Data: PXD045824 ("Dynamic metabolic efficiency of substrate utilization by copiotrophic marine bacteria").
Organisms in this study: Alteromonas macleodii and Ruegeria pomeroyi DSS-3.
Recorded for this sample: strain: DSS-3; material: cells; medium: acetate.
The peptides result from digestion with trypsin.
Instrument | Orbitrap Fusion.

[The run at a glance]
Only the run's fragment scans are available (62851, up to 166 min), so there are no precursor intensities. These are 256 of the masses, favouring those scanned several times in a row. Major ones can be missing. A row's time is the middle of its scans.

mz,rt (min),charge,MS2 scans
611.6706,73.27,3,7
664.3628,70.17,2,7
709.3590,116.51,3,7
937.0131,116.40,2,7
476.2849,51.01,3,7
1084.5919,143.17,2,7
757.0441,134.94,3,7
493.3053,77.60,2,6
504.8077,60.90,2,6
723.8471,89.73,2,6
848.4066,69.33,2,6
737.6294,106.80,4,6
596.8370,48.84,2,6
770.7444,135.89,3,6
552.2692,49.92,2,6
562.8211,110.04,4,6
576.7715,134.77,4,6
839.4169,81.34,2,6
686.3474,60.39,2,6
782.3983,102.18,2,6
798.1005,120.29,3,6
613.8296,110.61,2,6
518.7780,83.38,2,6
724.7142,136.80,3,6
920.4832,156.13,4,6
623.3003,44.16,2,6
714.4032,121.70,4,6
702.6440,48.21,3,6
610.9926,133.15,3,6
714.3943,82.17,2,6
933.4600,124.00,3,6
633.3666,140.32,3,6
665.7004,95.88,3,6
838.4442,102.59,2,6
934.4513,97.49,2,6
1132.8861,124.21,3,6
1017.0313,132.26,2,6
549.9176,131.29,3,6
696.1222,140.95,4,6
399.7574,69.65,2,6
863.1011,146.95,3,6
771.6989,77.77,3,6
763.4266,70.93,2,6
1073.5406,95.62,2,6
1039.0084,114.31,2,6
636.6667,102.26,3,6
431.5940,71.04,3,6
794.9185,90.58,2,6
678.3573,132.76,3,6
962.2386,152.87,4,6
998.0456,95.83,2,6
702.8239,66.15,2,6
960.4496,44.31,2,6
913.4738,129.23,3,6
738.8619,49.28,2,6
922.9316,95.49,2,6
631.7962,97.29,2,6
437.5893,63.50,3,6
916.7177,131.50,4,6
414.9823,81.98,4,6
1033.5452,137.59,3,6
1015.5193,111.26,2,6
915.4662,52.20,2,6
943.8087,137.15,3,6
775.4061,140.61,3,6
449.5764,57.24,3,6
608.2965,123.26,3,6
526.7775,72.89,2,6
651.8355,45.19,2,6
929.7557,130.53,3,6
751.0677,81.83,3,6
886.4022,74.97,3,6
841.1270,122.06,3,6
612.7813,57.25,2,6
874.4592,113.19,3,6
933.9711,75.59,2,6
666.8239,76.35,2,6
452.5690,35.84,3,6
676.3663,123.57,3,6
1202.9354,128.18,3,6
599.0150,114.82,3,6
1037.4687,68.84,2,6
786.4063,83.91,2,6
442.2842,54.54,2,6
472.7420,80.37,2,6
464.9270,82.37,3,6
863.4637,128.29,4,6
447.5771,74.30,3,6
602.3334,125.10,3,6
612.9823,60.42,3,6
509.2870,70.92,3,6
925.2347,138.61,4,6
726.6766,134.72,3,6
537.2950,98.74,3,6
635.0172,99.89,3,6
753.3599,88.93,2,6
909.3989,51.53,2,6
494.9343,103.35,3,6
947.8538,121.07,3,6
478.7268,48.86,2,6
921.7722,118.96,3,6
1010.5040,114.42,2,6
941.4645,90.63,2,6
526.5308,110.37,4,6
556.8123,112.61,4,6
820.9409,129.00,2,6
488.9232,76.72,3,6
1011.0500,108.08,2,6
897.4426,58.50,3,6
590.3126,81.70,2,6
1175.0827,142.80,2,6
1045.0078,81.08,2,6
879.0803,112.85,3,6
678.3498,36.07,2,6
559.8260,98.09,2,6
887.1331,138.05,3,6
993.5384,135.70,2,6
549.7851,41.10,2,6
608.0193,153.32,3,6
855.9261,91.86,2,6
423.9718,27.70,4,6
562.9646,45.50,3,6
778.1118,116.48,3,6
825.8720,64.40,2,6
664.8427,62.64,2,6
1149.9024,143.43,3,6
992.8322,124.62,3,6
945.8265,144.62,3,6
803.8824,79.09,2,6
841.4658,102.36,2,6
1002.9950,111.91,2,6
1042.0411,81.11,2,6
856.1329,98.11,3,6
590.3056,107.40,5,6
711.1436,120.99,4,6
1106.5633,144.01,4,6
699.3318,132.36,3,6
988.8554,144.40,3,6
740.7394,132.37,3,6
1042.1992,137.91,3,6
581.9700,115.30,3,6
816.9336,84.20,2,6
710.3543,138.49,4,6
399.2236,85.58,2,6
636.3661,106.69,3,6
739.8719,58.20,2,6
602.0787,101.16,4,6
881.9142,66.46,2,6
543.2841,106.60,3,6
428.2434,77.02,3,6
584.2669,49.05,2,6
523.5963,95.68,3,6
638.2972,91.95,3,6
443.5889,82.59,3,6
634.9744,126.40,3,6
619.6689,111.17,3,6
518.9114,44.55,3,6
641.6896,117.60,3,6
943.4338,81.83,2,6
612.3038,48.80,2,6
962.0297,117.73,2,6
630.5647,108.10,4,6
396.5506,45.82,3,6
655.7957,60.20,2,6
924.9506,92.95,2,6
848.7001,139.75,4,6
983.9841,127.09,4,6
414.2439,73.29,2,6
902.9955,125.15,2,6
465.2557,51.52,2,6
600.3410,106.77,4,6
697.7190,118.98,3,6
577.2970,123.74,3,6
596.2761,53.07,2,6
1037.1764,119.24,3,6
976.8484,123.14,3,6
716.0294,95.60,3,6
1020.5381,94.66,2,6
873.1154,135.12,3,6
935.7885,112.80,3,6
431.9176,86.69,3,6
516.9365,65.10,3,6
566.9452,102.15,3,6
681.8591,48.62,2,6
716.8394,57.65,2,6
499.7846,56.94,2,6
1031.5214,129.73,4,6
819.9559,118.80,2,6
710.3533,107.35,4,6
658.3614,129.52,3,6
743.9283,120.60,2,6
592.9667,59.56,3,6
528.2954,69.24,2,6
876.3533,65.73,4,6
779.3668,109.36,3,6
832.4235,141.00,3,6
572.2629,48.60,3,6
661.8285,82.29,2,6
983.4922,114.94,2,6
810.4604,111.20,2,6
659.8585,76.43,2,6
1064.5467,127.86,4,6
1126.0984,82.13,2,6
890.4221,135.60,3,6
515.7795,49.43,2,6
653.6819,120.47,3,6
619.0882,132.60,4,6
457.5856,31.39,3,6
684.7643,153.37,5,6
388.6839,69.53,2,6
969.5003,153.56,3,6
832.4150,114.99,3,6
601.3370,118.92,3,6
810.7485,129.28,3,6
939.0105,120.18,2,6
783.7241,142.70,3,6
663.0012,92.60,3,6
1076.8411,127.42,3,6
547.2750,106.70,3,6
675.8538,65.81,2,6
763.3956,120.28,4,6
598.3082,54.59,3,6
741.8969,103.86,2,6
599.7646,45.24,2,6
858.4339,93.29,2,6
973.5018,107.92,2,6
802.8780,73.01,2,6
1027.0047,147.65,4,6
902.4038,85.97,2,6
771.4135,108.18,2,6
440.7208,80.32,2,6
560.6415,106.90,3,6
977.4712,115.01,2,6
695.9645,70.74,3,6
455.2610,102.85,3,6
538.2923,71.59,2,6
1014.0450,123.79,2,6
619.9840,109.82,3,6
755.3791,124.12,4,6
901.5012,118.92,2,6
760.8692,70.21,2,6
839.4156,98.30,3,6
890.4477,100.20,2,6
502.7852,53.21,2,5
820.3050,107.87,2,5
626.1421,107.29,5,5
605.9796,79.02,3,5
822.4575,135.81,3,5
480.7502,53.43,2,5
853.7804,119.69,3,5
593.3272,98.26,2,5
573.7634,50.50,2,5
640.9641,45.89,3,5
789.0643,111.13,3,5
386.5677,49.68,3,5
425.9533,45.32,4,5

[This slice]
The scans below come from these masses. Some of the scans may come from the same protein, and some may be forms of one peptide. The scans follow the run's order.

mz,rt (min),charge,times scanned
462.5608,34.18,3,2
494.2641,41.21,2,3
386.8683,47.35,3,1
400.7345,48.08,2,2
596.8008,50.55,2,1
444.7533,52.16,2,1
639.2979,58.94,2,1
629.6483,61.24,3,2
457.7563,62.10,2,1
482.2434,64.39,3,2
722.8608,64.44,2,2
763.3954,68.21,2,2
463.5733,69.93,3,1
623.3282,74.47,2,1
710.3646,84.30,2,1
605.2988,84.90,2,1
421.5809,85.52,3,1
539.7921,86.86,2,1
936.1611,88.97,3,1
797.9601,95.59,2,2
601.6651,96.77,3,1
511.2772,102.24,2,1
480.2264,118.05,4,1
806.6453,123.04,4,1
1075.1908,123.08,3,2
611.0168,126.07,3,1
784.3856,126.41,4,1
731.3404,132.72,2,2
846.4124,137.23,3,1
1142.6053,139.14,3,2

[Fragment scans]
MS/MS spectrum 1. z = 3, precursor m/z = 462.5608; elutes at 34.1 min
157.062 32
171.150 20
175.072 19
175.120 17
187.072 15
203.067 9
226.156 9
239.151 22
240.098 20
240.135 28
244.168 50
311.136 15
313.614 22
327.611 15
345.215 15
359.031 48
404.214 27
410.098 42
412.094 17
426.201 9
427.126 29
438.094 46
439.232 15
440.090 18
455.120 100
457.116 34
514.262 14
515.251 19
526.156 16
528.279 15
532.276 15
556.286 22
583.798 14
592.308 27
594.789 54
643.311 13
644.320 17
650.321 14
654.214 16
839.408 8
Marked peaks:
a2 175.072
b2 203.067
y2-H2O 226.156
y2 244.168
y3 345.215
y9²⁺ 528.279
y10-NH3²⁺ 583.798
y10²⁺ 592.308
Peptide candidates:
1. SDQRPENVDTPK 0.90

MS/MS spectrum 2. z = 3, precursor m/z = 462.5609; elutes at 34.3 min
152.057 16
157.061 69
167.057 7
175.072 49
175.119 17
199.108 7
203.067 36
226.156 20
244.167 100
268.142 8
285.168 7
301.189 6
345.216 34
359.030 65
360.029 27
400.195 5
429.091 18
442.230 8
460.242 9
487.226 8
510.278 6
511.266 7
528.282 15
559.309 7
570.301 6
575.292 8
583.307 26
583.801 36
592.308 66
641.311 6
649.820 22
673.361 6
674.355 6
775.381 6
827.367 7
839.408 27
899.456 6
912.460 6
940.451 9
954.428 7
The same precursor as scan 1 and at about the same time. Shared peaks include that scan's b2, y2, y3, y9²⁺ and y10²⁺.
Marked peaks:
a2 175.072
int TP 199.108
b2 203.067
y2-H2O 226.156
y2 244.167
int QR 285.168
y3 345.216
int DQR 400.195
y4-H2O 442.230
y4 460.242
b4 487.226
int QRPE 511.266
y9²⁺ 528.282
y5 559.309
y10-H2O²⁺ 583.307
y10-NH3²⁺ 583.801
y10²⁺ 592.308
y11-NH3²⁺ 641.311
y11²⁺ 649.820
y6 673.361
b7 827.367
y8 899.456
Peptide candidates:
1. SDQRPENVDTPK 0.99

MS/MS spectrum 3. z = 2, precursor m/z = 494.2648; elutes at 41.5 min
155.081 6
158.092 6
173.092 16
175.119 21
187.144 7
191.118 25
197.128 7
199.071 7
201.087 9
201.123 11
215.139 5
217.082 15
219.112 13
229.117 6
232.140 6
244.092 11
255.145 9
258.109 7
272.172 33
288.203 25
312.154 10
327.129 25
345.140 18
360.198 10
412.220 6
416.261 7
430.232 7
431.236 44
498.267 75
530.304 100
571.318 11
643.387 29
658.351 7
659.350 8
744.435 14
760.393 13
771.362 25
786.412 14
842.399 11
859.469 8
Marked peaks:
y1-NH3 158.092
y1 175.119
int TI-CO 187.144
int TI-H2O 197.128
int DT-H2O 199.071
int TI 215.139
int DT 217.082
y2 232.140
b3 244.092
b4-H2O 327.129
b4 345.140
y3 360.198
y8²⁺ 430.232
y4 431.236
y5 530.304
y6 643.387
y7 744.435
y8 859.469
Peptide candidates:
1. GADTIVAQGR 0.99

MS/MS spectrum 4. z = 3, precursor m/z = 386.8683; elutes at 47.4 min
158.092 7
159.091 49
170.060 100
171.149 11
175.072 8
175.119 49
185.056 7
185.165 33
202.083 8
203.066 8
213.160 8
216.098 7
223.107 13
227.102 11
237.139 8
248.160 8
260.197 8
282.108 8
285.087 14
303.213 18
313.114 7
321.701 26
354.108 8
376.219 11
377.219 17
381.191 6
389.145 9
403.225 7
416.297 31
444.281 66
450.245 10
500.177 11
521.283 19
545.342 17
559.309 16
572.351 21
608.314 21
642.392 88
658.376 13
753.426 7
Marked peaks:
y1-NH3 158.092
imm W 159.091
int DS-CO 175.072
y1 175.119
int DS-H2O 185.056
int DS 203.066
int SQ 216.098
int PE 227.102
y2 303.213
y5²⁺ 321.701
y6-NH3²⁺ 377.219
p-NH3³⁺ 381.191
b3 389.145
y3 416.297
b4-NH3 500.177
y4 545.342
y5 642.392
y6-NH3 753.426
Peptide candidates:
1. WDSQPEIKR 0.99

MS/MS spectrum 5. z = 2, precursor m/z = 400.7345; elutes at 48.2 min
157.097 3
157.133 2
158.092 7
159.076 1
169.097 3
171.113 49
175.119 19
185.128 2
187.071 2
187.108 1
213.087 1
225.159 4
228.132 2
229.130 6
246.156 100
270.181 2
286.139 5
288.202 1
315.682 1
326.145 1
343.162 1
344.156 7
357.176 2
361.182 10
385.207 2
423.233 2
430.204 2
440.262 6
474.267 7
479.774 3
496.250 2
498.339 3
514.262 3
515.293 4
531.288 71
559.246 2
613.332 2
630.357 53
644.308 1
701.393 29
Marked peaks:
int VG 157.097
y1-NH3 158.092
int DA-CO 159.076
b2 171.113
y1 175.119
int DA 187.071
int AVG 228.132
y2-NH3 229.130
y2 246.156
b3 270.181
int GID 286.139
y6²⁺ 315.682
y3-NH3 344.156
int GIDA 357.176
y3 361.182
int VGID 385.207
y4 474.267
y5-NH3 514.262
y5 531.288
y6-NH3 613.332
y6 630.357
y7 701.393
Peptide candidates:
1. VAVGIDAR 0.99

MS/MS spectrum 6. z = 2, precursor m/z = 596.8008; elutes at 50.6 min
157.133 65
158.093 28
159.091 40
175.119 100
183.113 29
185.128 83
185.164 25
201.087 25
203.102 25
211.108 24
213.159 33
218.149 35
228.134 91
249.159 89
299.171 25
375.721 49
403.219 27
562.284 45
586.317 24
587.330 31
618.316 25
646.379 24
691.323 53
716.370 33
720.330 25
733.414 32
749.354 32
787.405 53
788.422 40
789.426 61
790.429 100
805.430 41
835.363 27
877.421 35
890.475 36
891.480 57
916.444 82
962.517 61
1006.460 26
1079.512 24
Marked peaks:
y1-NH3 158.093
y1 175.119
a2 249.159
int GQI 299.171
y5 587.330
y6 716.370
b6 720.330
y7 787.405
y8 916.444
y9 1079.512
Peptide candidates:
1. LYEAENGQIR 0.99

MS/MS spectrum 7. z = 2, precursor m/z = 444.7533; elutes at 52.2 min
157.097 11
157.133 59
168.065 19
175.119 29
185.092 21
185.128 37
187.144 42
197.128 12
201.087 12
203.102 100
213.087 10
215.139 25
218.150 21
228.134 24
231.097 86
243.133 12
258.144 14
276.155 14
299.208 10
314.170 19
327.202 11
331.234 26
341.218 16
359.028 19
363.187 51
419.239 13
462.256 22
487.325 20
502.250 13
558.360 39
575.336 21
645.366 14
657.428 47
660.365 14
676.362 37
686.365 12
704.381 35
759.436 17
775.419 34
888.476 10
Marked peaks:
a2 157.133
b2 185.128
y2-H2O 258.144
y2 276.155
b3 314.170
y3 363.187
y4 462.256
y5 575.336
y6-H2O 686.365
y6 704.381
y7 775.419
Peptide candidates:
1. LAELVSEK 0.99
Another precursor seems to contribute: TEVAGVLAK/2 at m/z 444.26, with y2 218.150, b2 231.097, y3 331.234, y5 487.325, y6 558.360, y7 657.428

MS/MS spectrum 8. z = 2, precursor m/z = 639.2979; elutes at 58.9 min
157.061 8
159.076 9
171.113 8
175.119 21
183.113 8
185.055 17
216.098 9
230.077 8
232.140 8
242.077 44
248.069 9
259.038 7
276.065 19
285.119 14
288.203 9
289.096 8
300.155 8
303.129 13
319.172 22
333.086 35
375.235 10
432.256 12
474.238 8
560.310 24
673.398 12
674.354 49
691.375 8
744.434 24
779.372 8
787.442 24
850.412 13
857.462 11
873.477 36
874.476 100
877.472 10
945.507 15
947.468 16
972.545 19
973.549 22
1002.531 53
Marked peaks:
int AS 159.076
y1 175.119
int GAS 216.098
y2 232.140
a2 248.069
b2 276.065
int C[Carbamidomethyl]GA 289.096
y3 319.172
b3 333.086
y4 432.256
y6 560.310
y7 674.354
y8 787.442
y9 874.476
y10 945.507
y11 1002.531
Peptide candidates:
1. DC[Carbamidomethyl]GASLNGAISGR 0.99

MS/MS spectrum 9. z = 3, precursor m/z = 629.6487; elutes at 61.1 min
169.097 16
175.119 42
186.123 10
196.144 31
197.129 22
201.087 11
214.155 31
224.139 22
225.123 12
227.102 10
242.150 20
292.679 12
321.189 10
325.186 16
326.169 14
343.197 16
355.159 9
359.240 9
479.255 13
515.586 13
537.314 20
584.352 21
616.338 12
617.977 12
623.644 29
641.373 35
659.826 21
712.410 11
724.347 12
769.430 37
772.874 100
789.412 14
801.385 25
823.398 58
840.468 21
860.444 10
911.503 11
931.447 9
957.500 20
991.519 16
Marked peaks: no ion series assigned
Peptide candidates: no peptide assigned

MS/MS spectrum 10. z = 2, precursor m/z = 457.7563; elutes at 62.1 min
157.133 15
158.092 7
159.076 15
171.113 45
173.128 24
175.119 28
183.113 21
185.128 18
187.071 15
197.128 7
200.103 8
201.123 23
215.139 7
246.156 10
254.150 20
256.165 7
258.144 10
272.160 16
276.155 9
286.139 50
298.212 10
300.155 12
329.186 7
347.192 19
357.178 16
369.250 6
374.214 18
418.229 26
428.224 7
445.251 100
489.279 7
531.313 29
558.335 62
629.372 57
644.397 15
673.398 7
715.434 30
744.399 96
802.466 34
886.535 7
Marked peaks:
int AL-CO 157.133
y1-NH3 158.092
int DA-CO 159.076
b2 171.113
y1 175.119
int AL 185.128
int DA 187.071
int AQ 200.103
y2 246.156
int ALA 256.165
a3 258.144
b3 286.139
int LDA 300.155
b4 357.178
y3 374.214
y4-NH3 428.224
y4 445.251
y5 558.335
y6 629.372
y7 744.399
Peptide candidates:
1. GLDALAQAR 0.99
Another precursor seems to contribute: LSAILAAEK/2 at m/z 458.28, with b2 201.123, b3 272.160, y2 276.155, y3 347.192, y4 418.229, y5 531.313, y6 644.397, y7 715.434, y8 802.466

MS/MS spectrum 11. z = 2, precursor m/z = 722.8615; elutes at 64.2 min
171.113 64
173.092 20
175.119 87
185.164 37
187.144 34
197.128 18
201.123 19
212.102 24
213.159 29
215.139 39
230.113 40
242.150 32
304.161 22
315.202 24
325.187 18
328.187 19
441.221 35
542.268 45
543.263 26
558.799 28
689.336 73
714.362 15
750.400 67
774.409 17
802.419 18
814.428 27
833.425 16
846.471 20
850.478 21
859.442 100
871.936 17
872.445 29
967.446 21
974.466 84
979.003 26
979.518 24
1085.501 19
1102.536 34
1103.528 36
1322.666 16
Marked peaks:
b2 171.113
int AT 173.092
y1 175.119
int TQ-H2O 212.102
int TQ 230.113
b3 242.150
y2 304.161
b4-H2O 325.187
y3 441.221
y4 542.268
y5 689.336
y6 802.419
y7 859.442
y8 974.466
y9-NH3 1085.501
y9 1102.536
Peptide candidates:
1. LGATQDGLFTHER 0.99

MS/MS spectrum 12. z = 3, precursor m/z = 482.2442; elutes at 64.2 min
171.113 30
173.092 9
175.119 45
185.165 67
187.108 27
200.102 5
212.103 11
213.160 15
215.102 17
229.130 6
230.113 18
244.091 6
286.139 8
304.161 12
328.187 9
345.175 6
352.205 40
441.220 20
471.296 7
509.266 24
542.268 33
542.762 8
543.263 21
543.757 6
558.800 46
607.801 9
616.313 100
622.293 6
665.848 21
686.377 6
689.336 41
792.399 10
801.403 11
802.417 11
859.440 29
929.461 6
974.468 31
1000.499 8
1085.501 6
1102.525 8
Same neutral mass as scan 11, at another charge and at about the same time. The peaks in common include that scan's y2, y3, y4, y5, y6, y7, y8 and y9.
Marked peaks:
b2 171.113
y1 175.119
int GAT-H2O 212.103
int GAT 230.113
int DGL 286.139
y2 304.161
y5²⁺ 345.175
y3 441.220
y4 542.268
y9-H2O²⁺ 542.762
y5 689.336
y6 802.417
y7 859.440
y8 974.468
y9-NH3 1085.501
y9 1102.525
Peptide candidates:
1. LGATQDGLFTHER 0.99

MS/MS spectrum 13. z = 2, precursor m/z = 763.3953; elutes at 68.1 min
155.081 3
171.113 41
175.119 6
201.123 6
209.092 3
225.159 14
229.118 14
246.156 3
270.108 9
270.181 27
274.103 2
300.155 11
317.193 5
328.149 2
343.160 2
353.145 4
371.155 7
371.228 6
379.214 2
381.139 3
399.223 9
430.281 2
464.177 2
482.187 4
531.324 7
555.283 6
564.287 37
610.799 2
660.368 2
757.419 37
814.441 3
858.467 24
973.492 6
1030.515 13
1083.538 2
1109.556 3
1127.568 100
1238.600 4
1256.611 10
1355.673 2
Marked peaks:
int PG 155.081
b2 171.113
y1 175.119
int VE-CO 201.123
int VE 229.118
y2 246.156
int PGD 270.108
b3 270.181
int GDT 274.103
int AVE 300.155
y3 317.193
int TPE 328.149
int PGDT 371.155
a4 371.228
y7²⁺ 379.214
b4 399.223
y4 430.281
y5 531.324
y11-H2O²⁺ 555.283
y11²⁺ 564.287
y6 660.368
y7 757.419
y8 858.467
y9 973.492
y10 1030.515
y11-H2O 1109.556
y11 1127.568
y12-H2O 1238.600
y12 1256.611
y13 1355.673
Peptide candidates:
1. VAVEPGDTPETLAAR 0.99

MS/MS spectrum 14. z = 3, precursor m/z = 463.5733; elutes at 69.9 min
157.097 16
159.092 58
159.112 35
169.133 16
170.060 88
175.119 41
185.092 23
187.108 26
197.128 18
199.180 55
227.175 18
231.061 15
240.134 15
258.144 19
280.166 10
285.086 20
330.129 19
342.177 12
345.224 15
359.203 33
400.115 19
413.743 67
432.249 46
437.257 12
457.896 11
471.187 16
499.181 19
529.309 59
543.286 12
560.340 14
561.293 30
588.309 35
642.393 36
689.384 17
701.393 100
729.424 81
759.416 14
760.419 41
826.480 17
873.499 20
Marked peaks:
imm W 159.092
y2-H2O 258.144
y4 432.249
y8²⁺ 437.257
p-NH3³⁺ 457.896
y5 560.340
y6 689.384
y7 760.419
y8 873.499
Peptide candidates:
1. WDDVLAEKGVEK 0.90
Another precursor seems to contribute: VPSLGIPSR/2 at m/z 463.28, with y1 175.119, b2 197.128, y3 359.203, y5 529.309, y6 642.393, y7 729.424, y8 826.480

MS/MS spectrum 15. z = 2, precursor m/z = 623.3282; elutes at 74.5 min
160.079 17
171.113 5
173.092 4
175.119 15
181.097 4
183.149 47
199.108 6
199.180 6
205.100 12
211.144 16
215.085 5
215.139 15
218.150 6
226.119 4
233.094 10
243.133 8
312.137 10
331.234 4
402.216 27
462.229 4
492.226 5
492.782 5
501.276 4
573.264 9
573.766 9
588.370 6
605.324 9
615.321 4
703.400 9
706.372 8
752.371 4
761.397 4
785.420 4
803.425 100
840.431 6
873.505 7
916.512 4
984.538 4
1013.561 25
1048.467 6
Marked peaks:
int TP-CO 171.113
y1 175.119
int TP-H2O 181.097
int PI-CO 183.149
int TP 199.108
a2 205.100
int PI 211.144
b2-H2O 215.085
int TI 215.139
b2 233.094
b3-H2O 312.137
y7²⁺ 402.216
y5 605.324
y6 706.372
y7-H2O 785.420
y7 803.425
y8 916.512
y9 1013.561
Peptide candidates:
1. MTPIPTISTER 0.99

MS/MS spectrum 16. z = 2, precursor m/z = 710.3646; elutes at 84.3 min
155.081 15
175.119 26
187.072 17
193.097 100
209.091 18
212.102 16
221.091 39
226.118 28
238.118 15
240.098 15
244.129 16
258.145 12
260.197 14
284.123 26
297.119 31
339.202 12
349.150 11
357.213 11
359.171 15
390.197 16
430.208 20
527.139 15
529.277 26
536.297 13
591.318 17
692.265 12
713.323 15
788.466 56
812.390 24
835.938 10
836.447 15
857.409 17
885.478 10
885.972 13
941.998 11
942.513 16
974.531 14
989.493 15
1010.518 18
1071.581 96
Marked peaks:
int PG 155.081
int GE 187.072
a2 193.097
int PN 212.102
b2 221.091
int QP 226.118
y2 260.197
int PGE 284.123
b3 349.150
int PNF 359.171
int PNFA 430.208
int PNFAV 529.277
y10²⁺ 536.297
y11-H2O²⁺ 591.318
y7 788.466
y9 974.531
y10 1071.581
Peptide candidates:
1. GYQPGEPNFAVIK 0.90

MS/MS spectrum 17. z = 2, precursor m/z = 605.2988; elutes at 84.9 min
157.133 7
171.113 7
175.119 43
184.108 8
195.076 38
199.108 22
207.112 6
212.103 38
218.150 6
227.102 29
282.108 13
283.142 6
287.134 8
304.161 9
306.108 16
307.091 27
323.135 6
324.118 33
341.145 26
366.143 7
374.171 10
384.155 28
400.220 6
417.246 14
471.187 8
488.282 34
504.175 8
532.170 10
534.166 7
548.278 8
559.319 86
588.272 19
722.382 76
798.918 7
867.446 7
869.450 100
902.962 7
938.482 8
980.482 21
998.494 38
Marked peaks:
y1 175.119
a2 184.108
b2-NH3 195.076
int PE-CO 199.108
b2 212.103
int PE 227.102
y2-NH3 287.134
y2 304.161
b3-H2O 323.135
b3-NH3 324.118
b3 341.145
int PEF 374.171
y3-NH3 400.220
y3 417.246
b4-NH3 471.187
y4 488.282
y9²⁺ 548.278
y5 559.319
y6 722.382
y7 869.450
y8-H2O 980.482
y8 998.494
Peptide candidates:
1. NPEFYAALER 0.99

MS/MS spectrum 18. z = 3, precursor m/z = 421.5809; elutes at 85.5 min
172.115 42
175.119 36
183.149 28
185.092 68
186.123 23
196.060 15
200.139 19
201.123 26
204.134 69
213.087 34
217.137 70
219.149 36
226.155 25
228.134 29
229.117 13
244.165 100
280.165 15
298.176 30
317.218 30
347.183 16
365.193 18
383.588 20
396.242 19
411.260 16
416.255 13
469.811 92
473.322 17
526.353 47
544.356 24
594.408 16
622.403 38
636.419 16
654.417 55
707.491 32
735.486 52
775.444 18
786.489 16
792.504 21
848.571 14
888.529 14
Marked peaks:
a2 217.137
y2-H2O 226.155
y2 244.165
int PSL-H2O 280.165
int PSL 298.176
int NIH 365.193
y7²⁺ 396.242
int PSLL 411.260
y6-H2O 636.419
y6 654.417
Peptide candidates:
1. MLNIHPSLLPK 0.90

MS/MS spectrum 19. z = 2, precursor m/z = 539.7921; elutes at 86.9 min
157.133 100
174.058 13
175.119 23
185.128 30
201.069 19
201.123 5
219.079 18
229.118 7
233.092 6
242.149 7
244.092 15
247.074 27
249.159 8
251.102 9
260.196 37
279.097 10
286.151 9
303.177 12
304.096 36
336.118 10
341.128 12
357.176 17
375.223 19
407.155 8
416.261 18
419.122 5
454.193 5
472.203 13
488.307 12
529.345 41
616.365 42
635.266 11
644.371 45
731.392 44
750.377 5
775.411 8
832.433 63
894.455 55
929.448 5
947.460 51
Marked peaks:
a2 157.133
b2 185.128
int GAL 242.149
int DGA 244.092
y2 260.196
int YDG 336.118
int DGAL 357.176
y3 375.223
int YDGA 407.155
y4 488.307
y6 616.365
y7 731.392
y8 894.455
Peptide candidates:
1. ALYDGALDLK 0.99
Another precursor seems to contribute: MDGMDLLQR/2 at m/z 539.75, with y1 175.119, b2 247.074, y2 303.177, b3 304.096, y3 416.261, y4 529.345, y5 644.371, y6 775.411, y7 832.433, y8 947.460

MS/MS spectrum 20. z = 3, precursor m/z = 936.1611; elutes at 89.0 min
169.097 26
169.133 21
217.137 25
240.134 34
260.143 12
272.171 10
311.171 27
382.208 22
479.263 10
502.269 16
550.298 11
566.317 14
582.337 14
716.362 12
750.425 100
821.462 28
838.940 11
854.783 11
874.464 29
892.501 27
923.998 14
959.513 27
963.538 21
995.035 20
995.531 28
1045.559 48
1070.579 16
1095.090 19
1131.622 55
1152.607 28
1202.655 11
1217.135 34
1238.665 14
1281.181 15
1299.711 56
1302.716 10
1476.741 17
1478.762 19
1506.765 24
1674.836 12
Marked peaks: no ion series assigned
Peptide candidates: no confident match

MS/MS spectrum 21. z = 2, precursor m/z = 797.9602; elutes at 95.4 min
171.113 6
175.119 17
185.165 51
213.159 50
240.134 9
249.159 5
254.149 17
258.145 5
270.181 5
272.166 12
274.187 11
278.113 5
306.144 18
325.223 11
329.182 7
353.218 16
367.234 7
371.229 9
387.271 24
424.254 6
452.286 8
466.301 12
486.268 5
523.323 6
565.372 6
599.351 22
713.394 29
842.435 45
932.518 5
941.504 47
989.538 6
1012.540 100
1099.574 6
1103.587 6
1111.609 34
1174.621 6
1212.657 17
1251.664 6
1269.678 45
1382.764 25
Marked peaks:
int LG 171.113
y1 175.119
a2 185.165
b2 213.159
int GTV-H2O 240.134
int GTV 258.145
int VAV 270.181
y2 274.187
int GTVA 329.182
int LGTV 371.229
y3 387.271
b5-H2O 466.301
b6-H2O 565.372
y5 599.351
y6 713.394
y7 842.435
y8 941.504
y9 1012.540
y10 1111.609
y11 1212.657
y12-H2O 1251.664
y12 1269.678
y13 1382.764
Peptide candidates:
1. VILGTVAVENPDLVR 0.99
Another precursor seems to contribute: AAYLANGPTAAFANIK/2 at m/z 796.92, with b3 306.144, y9 932.518, y10 989.538, y11 1103.587, y12 1174.621

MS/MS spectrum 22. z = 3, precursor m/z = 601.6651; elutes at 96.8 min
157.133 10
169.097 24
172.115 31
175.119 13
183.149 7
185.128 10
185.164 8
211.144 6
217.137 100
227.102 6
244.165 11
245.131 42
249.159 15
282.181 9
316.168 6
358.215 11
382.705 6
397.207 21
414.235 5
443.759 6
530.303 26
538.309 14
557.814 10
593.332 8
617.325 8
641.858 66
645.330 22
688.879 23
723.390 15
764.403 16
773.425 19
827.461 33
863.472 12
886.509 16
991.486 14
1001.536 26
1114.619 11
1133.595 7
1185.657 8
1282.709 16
Marked peaks:
int AI-CO 157.133
int PA 169.097
y1 175.119
int AI 185.128
a2 217.137
b2 245.131
int PAI 282.181
b3 358.215
int PAID 397.207
int LKDG 414.235
y8²⁺ 443.759
y5 530.303
y10²⁺ 557.814
y11²⁺ 593.332
y12²⁺ 641.858
y6 645.330
y13²⁺ 723.390
y7 773.425
y15-H2O²⁺ 827.461
y8 886.509
y9 1001.536
y10 1114.619
y11 1185.657
y12 1282.709
Peptide candidates:
1. MILYPAIDLKDGQAVR 0.99
Another precursor seems to contribute: ARVPNPEVLPLIEAER/3 at m/z 601.67, with b5 538.309, y5 617.325, b7 764.403, b8 863.472

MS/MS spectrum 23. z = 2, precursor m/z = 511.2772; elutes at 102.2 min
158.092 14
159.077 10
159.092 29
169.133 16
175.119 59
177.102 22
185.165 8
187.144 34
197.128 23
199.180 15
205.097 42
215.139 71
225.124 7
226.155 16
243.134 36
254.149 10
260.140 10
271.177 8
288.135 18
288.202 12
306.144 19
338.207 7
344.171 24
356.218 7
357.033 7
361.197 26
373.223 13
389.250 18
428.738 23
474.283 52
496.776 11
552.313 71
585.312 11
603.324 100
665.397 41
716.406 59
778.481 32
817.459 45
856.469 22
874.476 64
Marked peaks:
y1-NH3 158.092
int GT 159.077
imm W 159.092
y1 175.119
a2 177.102
int TL-CO 187.144
int TL-H2O 197.128
b2 205.097
int TL 215.139
b3-H2O 288.135
b3 306.144
y2-NH3 344.171
y2 361.197
y7-H2O²⁺ 428.738
y3 474.283
y4-H2O 585.312
y4 603.324
y5 716.406
y6 817.459
y7-H2O 856.469
y7 874.476
Peptide candidates:
1. FGTLEIWR 0.99
Another precursor seems to contribute: ELLIYTLR/2 at m/z 510.81, with b2 243.134, y2 288.202, b3 356.218, y3 389.250, y4 552.313, y5 665.397, y6 778.481

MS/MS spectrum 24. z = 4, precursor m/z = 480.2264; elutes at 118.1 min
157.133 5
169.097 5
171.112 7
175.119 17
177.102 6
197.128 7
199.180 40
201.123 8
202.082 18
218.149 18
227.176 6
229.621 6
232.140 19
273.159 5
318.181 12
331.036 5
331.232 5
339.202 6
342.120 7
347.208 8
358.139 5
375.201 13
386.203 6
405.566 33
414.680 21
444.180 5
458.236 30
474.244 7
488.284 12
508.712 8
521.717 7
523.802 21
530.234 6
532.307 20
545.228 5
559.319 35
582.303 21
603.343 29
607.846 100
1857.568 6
Marked peaks:
y1 175.119
y2 232.140
b4 458.236
y9²⁺ 545.228
Peptide candidates:
1. WTLGQSVGFFDDDFAGR 0.45

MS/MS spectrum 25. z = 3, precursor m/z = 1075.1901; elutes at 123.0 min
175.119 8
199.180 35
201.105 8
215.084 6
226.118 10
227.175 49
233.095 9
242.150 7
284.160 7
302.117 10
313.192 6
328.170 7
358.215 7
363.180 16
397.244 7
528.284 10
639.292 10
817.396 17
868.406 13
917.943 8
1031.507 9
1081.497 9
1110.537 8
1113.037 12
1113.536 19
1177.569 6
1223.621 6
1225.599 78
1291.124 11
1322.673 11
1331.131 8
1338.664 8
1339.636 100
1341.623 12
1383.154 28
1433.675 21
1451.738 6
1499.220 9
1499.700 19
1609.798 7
Marked peaks:
y1 175.119
a2 199.180
int MT-H2O 215.084
int PQ 226.118
b2 227.175
int MT 233.095
b3 358.215
y3 363.180
b5-H2O 528.284
y5 639.292
y16²⁺ 868.406
y17²⁺ 917.943
y19²⁺ 1031.507
y9 1081.497
y20²⁺ 1113.037
y20²⁺+i 1113.536
y22²⁺ 1225.599
y24-NH3²⁺ 1331.131
y24²⁺ 1339.636
y25²⁺ 1383.154
y26²⁺ 1433.675
Peptide candidates:
1. LLMTSPMPQYNLVGTGAPRDELAEFEGMR 0.99

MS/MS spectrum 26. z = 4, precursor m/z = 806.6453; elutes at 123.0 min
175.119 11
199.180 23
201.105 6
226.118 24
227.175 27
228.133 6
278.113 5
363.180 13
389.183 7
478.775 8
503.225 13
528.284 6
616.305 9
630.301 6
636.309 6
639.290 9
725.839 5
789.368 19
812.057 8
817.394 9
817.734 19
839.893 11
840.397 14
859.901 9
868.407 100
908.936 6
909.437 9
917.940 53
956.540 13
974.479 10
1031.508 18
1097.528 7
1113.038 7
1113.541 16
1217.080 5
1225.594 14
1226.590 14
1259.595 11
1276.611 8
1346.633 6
Same neutral mass as scan 25, in a different charge state and at about the same time. Shared peaks include that scan's y1, y3, y5, y16²⁺, y17²⁺, y19²⁺, y20²⁺ and y22²⁺.
Marked peaks:
y1 175.119
a2 199.180
int PQ 226.118
b2 227.175
int NL 228.133
int YN 278.113
y3 363.180
int PQY 389.183
int PQYN 503.225
b5-H2O 528.284
int PQYNL 616.305
y5 639.290
y14²⁺ 789.368
y22³⁺ 817.394
y22³⁺+i 817.734
y15²⁺ 839.893
y15²⁺+i 840.397
y16-NH3²⁺ 859.901
y16²⁺ 868.407
y17-H2O²⁺ 908.936
y17-NH3²⁺ 909.437
y17²⁺ 917.940
y18²⁺ 974.479
y19²⁺ 1031.508
y20²⁺ 1113.038
y20²⁺+i 1113.541
y22-NH3²⁺ 1217.080
y22²⁺ 1225.594
b11-NH3 1259.595
b11 1276.611
Peptide candidates:
1. LLMTSPMPQYNLVGTGAPRDELAEFEGMR 0.90

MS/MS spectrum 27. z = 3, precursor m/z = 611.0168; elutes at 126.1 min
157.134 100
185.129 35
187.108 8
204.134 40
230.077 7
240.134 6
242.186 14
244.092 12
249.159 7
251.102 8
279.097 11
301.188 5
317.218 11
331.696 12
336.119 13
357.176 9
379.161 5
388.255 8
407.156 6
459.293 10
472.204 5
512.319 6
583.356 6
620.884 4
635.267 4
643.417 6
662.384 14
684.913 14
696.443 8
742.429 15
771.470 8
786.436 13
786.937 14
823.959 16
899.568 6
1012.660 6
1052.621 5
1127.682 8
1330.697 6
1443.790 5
Against scan 19, this peptide measures about 752.46 Da heavier. Shared peaks include that scan's b2. Moved by the same mass: scan 19's y2 to 1012.660 (y10 here), y3 to 1127.682 (y11 here).
Marked peaks:
a2 157.134
b2 185.129
y2-NH3 187.108
y2 204.134
int LK 242.186
int DGA 244.092
int YD-CO 251.102
int YD 279.097
y3 317.218
int YDG 336.119
int DGAL 357.176
y4 388.255
int YDGA 407.156
y5 459.293
y12²⁺ 620.884
y7 643.417
y14²⁺ 684.913
y15²⁺ 742.429
y8 771.470
y16²⁺ 823.959
y9 899.568
y10 1012.660
y11 1127.682
b14 1443.790
Peptide candidates:
1. ALYDGALDLKQALAALKG 0.99

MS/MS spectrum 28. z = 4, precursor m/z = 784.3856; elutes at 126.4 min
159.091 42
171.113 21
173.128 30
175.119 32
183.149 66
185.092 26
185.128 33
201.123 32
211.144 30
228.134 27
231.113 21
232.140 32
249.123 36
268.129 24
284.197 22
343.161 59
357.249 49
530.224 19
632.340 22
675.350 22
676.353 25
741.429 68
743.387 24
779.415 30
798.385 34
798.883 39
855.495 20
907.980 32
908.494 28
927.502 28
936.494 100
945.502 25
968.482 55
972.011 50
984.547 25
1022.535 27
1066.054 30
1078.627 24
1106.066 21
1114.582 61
Marked peaks: no ion series assigned
Peptide candidates: none found

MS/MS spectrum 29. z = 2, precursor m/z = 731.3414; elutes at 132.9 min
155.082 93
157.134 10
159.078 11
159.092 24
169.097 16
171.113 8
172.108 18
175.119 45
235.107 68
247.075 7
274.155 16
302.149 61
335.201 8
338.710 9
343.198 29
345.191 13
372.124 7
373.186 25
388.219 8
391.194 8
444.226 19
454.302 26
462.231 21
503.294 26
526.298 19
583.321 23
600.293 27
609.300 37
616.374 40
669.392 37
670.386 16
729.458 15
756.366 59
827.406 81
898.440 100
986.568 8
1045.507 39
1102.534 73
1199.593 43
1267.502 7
Marked peaks:
int PG 155.082
int AS 159.078
y1 175.119
a2 235.107
int FPG 302.149
y3-H2O 373.186
y3 391.194
y4-H2O 444.226
y4 462.231
y11²⁺ 600.293
y5 609.300
y6 756.366
y7 827.406
y8 898.440
y9 1045.507
y10 1102.534
y11 1199.593
Peptide candidates:
1. DFPGFAAFFASER 0.99

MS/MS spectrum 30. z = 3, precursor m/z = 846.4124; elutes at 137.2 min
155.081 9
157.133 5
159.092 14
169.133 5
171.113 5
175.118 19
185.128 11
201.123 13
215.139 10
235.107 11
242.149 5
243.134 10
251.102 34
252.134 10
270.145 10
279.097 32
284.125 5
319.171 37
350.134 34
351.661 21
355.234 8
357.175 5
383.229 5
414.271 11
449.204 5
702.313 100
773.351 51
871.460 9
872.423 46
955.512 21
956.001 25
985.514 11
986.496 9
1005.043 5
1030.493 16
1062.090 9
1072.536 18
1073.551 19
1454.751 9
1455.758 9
Marked peaks:
int PG 155.081
int AI-CO 157.133
imm W 159.092
int LG 171.113
y1 175.118
int AI 185.128
int IS 201.123
int YA 235.107
a2 251.102
int PTA-H2O 252.134
int PTA 270.145
b2 279.097
y3 319.171
b3 350.134
y7²⁺ 351.661
int PTAI 383.229
int AYDV 449.204
y7 702.313
y8 773.351
y9 872.423
y19²⁺ 955.512
y11 1072.536
y15 1454.751
y15+i 1455.758
Peptide candidates:
1. DYAYDVLGWPTAISLVAPGNDGSR 0.90

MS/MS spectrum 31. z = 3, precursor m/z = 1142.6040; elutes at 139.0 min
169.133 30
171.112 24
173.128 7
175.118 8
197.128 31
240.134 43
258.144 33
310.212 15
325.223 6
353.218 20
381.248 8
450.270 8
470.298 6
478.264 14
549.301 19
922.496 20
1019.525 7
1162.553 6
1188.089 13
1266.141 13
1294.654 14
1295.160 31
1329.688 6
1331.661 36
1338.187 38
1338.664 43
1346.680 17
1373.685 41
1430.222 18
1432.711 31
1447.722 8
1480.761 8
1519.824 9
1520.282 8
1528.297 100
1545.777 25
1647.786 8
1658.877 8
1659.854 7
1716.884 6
Marked peaks:
int PV-CO 169.133
b2 171.112
y1 175.118
int PV 197.128
b3-H2O 240.134
b3 258.144
int IPV 310.212
b4-H2O 353.218
int PVIA 381.248
b5-H2O 450.270
y18²⁺ 922.496
y12 1162.553
y23²⁺ 1188.089
y25²⁺ 1266.141
y26²⁺ 1294.654
y26²⁺+i 1295.160
y27²⁺ 1338.187
y28²⁺ 1373.685
y29²⁺ 1430.222
y31²⁺ 1528.297
Peptide candidates:
1. AVSIPVIASGGVSSLEDLIALRDC[Carbamidomethyl]GASLNGAISGR 0.90

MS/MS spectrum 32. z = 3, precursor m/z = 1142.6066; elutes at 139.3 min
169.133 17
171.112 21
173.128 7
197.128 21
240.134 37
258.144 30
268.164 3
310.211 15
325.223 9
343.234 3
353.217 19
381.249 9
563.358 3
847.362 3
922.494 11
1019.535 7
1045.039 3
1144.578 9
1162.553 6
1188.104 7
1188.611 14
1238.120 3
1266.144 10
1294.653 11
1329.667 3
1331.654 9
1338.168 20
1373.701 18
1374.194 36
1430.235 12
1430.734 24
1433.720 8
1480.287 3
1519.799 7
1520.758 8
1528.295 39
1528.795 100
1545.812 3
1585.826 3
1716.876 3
The same precursor as scan 31 and at about the same time. Recurring here: scan 31's y18²⁺, y23²⁺, y25²⁺, y26²⁺, y27²⁺, y28²⁺, y29²⁺ and y31²⁺.
Marked peaks:
int PV-CO 169.133
b2 171.112
int PV 197.128
b3-H2O 240.134
b3 258.144
int IPV 310.211
b4-H2O 353.217
int PVIA 381.249
y18²⁺ 922.494
y22²⁺ 1144.578
y12 1162.553
y23²⁺ 1188.104
y23²⁺+i 1188.611
y25²⁺ 1266.144
y26²⁺ 1294.653
y27-NH3²⁺ 1329.667
y27²⁺ 1338.168
y28²⁺ 1373.701
y28²⁺+i 1374.194
y29²⁺ 1430.235
y29²⁺+i 1430.734
y31-NH3²⁺ 1519.799
y31²⁺ 1528.295
y31²⁺+i 1528.795
b32-NH3²⁺ 1545.812
Peptide candidates:
1. AVSIPVIASGGVSSLEDLIALRDC[Carbamidomethyl]GASLNGAISGR 0.90

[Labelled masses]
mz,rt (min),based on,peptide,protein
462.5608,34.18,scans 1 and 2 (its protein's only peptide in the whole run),SDQRPENVDTPK,rarD-2 (rests on one peptide)
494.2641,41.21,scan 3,GADTIVAQGR,Transglycosylase SLT domain-containing protein (Q5LR36)
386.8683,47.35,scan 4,WDSQPEIKR,NAD-dependent epimerase/dehydratase domain-containing protein (Q5LQR7)
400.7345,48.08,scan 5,VAVGIDAR,hisA1
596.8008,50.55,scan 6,LYEAENGQIR,"ABC transporter, transmembrane ATP-binding protein (Q5LWH3)"
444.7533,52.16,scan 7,LAELVSEK,"TRAP dicarboxylate transporter, DctP subunit, putative (Q5LSF4)"
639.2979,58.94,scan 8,DC[Carbamidomethyl]GASLNGAISGR,hisA1
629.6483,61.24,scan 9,no label,-
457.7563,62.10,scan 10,GLDALAQAR,Transglycosylase SLT domain-containing protein (Q5LR36)
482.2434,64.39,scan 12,LGATQDGLFTHER,"Acetyltransferase, GNAT family (Q5LNF8)"
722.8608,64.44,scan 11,LGATQDGLFTHER,"Acetyltransferase, GNAT family (Q5LNF8)"
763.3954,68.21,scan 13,VAVEPGDTPETLAAR,purN
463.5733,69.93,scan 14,WDDVLAEKGVEK,"TRAP dicarboxylate transporter, DctP subunit, putative (Q5LSF4)"
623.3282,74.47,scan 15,MTPIPTISTER,"Acetyltransferase, GNAT family (Q5LNF8)"
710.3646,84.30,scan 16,GYQPGEPNFAVIK,Transglycosylase SLT domain-containing protein (Q5LR36)
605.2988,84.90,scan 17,NPEFYAALER,Transglycosylase SLT domain-containing protein (Q5LR36)
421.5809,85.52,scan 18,MLNIHPSLLPK,purN
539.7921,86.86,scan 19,ALYDGALDLK,hisA1
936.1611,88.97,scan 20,no label,-
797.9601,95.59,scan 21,VILGTVAVENPDLVR,hisA1
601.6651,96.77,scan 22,MILYPAIDLKDGQAVR,hisA1
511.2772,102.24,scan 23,FGTLEIWR,"Acetyltransferase, GNAT family (Q5LNF8)"
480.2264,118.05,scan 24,WTLGQSVGFFDDDFAGR (only a guess),"ABC transporter, transmembrane ATP-binding protein (Q5LWH3), if the peptide is right"
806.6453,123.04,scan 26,LLMTSPMPQYNLVGTGAPRDELAEFEGMR,"TRAP dicarboxylate transporter, DctP subunit, putative (Q5LSF4)"
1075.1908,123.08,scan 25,LLMTSPMPQYNLVGTGAPRDELAEFEGMR,"TRAP dicarboxylate transporter, DctP subunit, putative (Q5LSF4)"
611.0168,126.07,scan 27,ALYDGALDLKQALAALKG,hisA1
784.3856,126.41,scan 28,no label,-
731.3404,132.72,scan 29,DFPGFAAFFASER,"Acetyltransferase, GNAT family (Q5LNF8)"
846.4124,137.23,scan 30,DYAYDVLGWPTAISLVAPGNDGSR,"Acetyltransferase, GNAT family (Q5LNF8)"
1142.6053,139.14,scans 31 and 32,AVSIPVIASGGVSSLEDLIALRDC[Carbamidomethyl]GASLNGAISGR,hisA1

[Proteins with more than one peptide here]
- Scans 3, 10, 16 and 17: 4 peptides of Transglycosylase SLT domain-containing protein (SPO2296, Q5LR36). These scans cover residues 66-74, 101-110, 116-125 and 247-259 of its 280 residues.
- Scans 5, 8, 19, 21, 22, 27, 31 and 32: 7 peptides of 1-(5-phosphoribosyl)-5-[(5-phosphoribosylamino)methylideneamino] imidazole-4-carboxamide isomerase 1 (hisA1, Q5LU97). These scans cover residues 1-16, 100-114, 124-131 and 188-240 of its 240 residues.
- Scans 7, 14, 25 and 26: 3 peptides of TRAP dicarboxylate transporter, DctP subunit, putative (SPO1814, Q5LSF4). These scans cover residues 45-52, 138-166 and 276-287 of its 338 residues.
- Scans 11, 12, 15, 23, 29 and 30: 5 peptides of Acetyltransferase, GNAT family (SPO3247, Q5LNF8). These scans cover residues 1-11, 21-33, 115-138 and 144-164 of its 180 residues.
- Scans 13 and 18: 2 peptides of Phosphoribosylglycinamide formyltransferase (purN, Q5LRG0). These scans cover residues 107-117 and 157-171 of its 198 residues.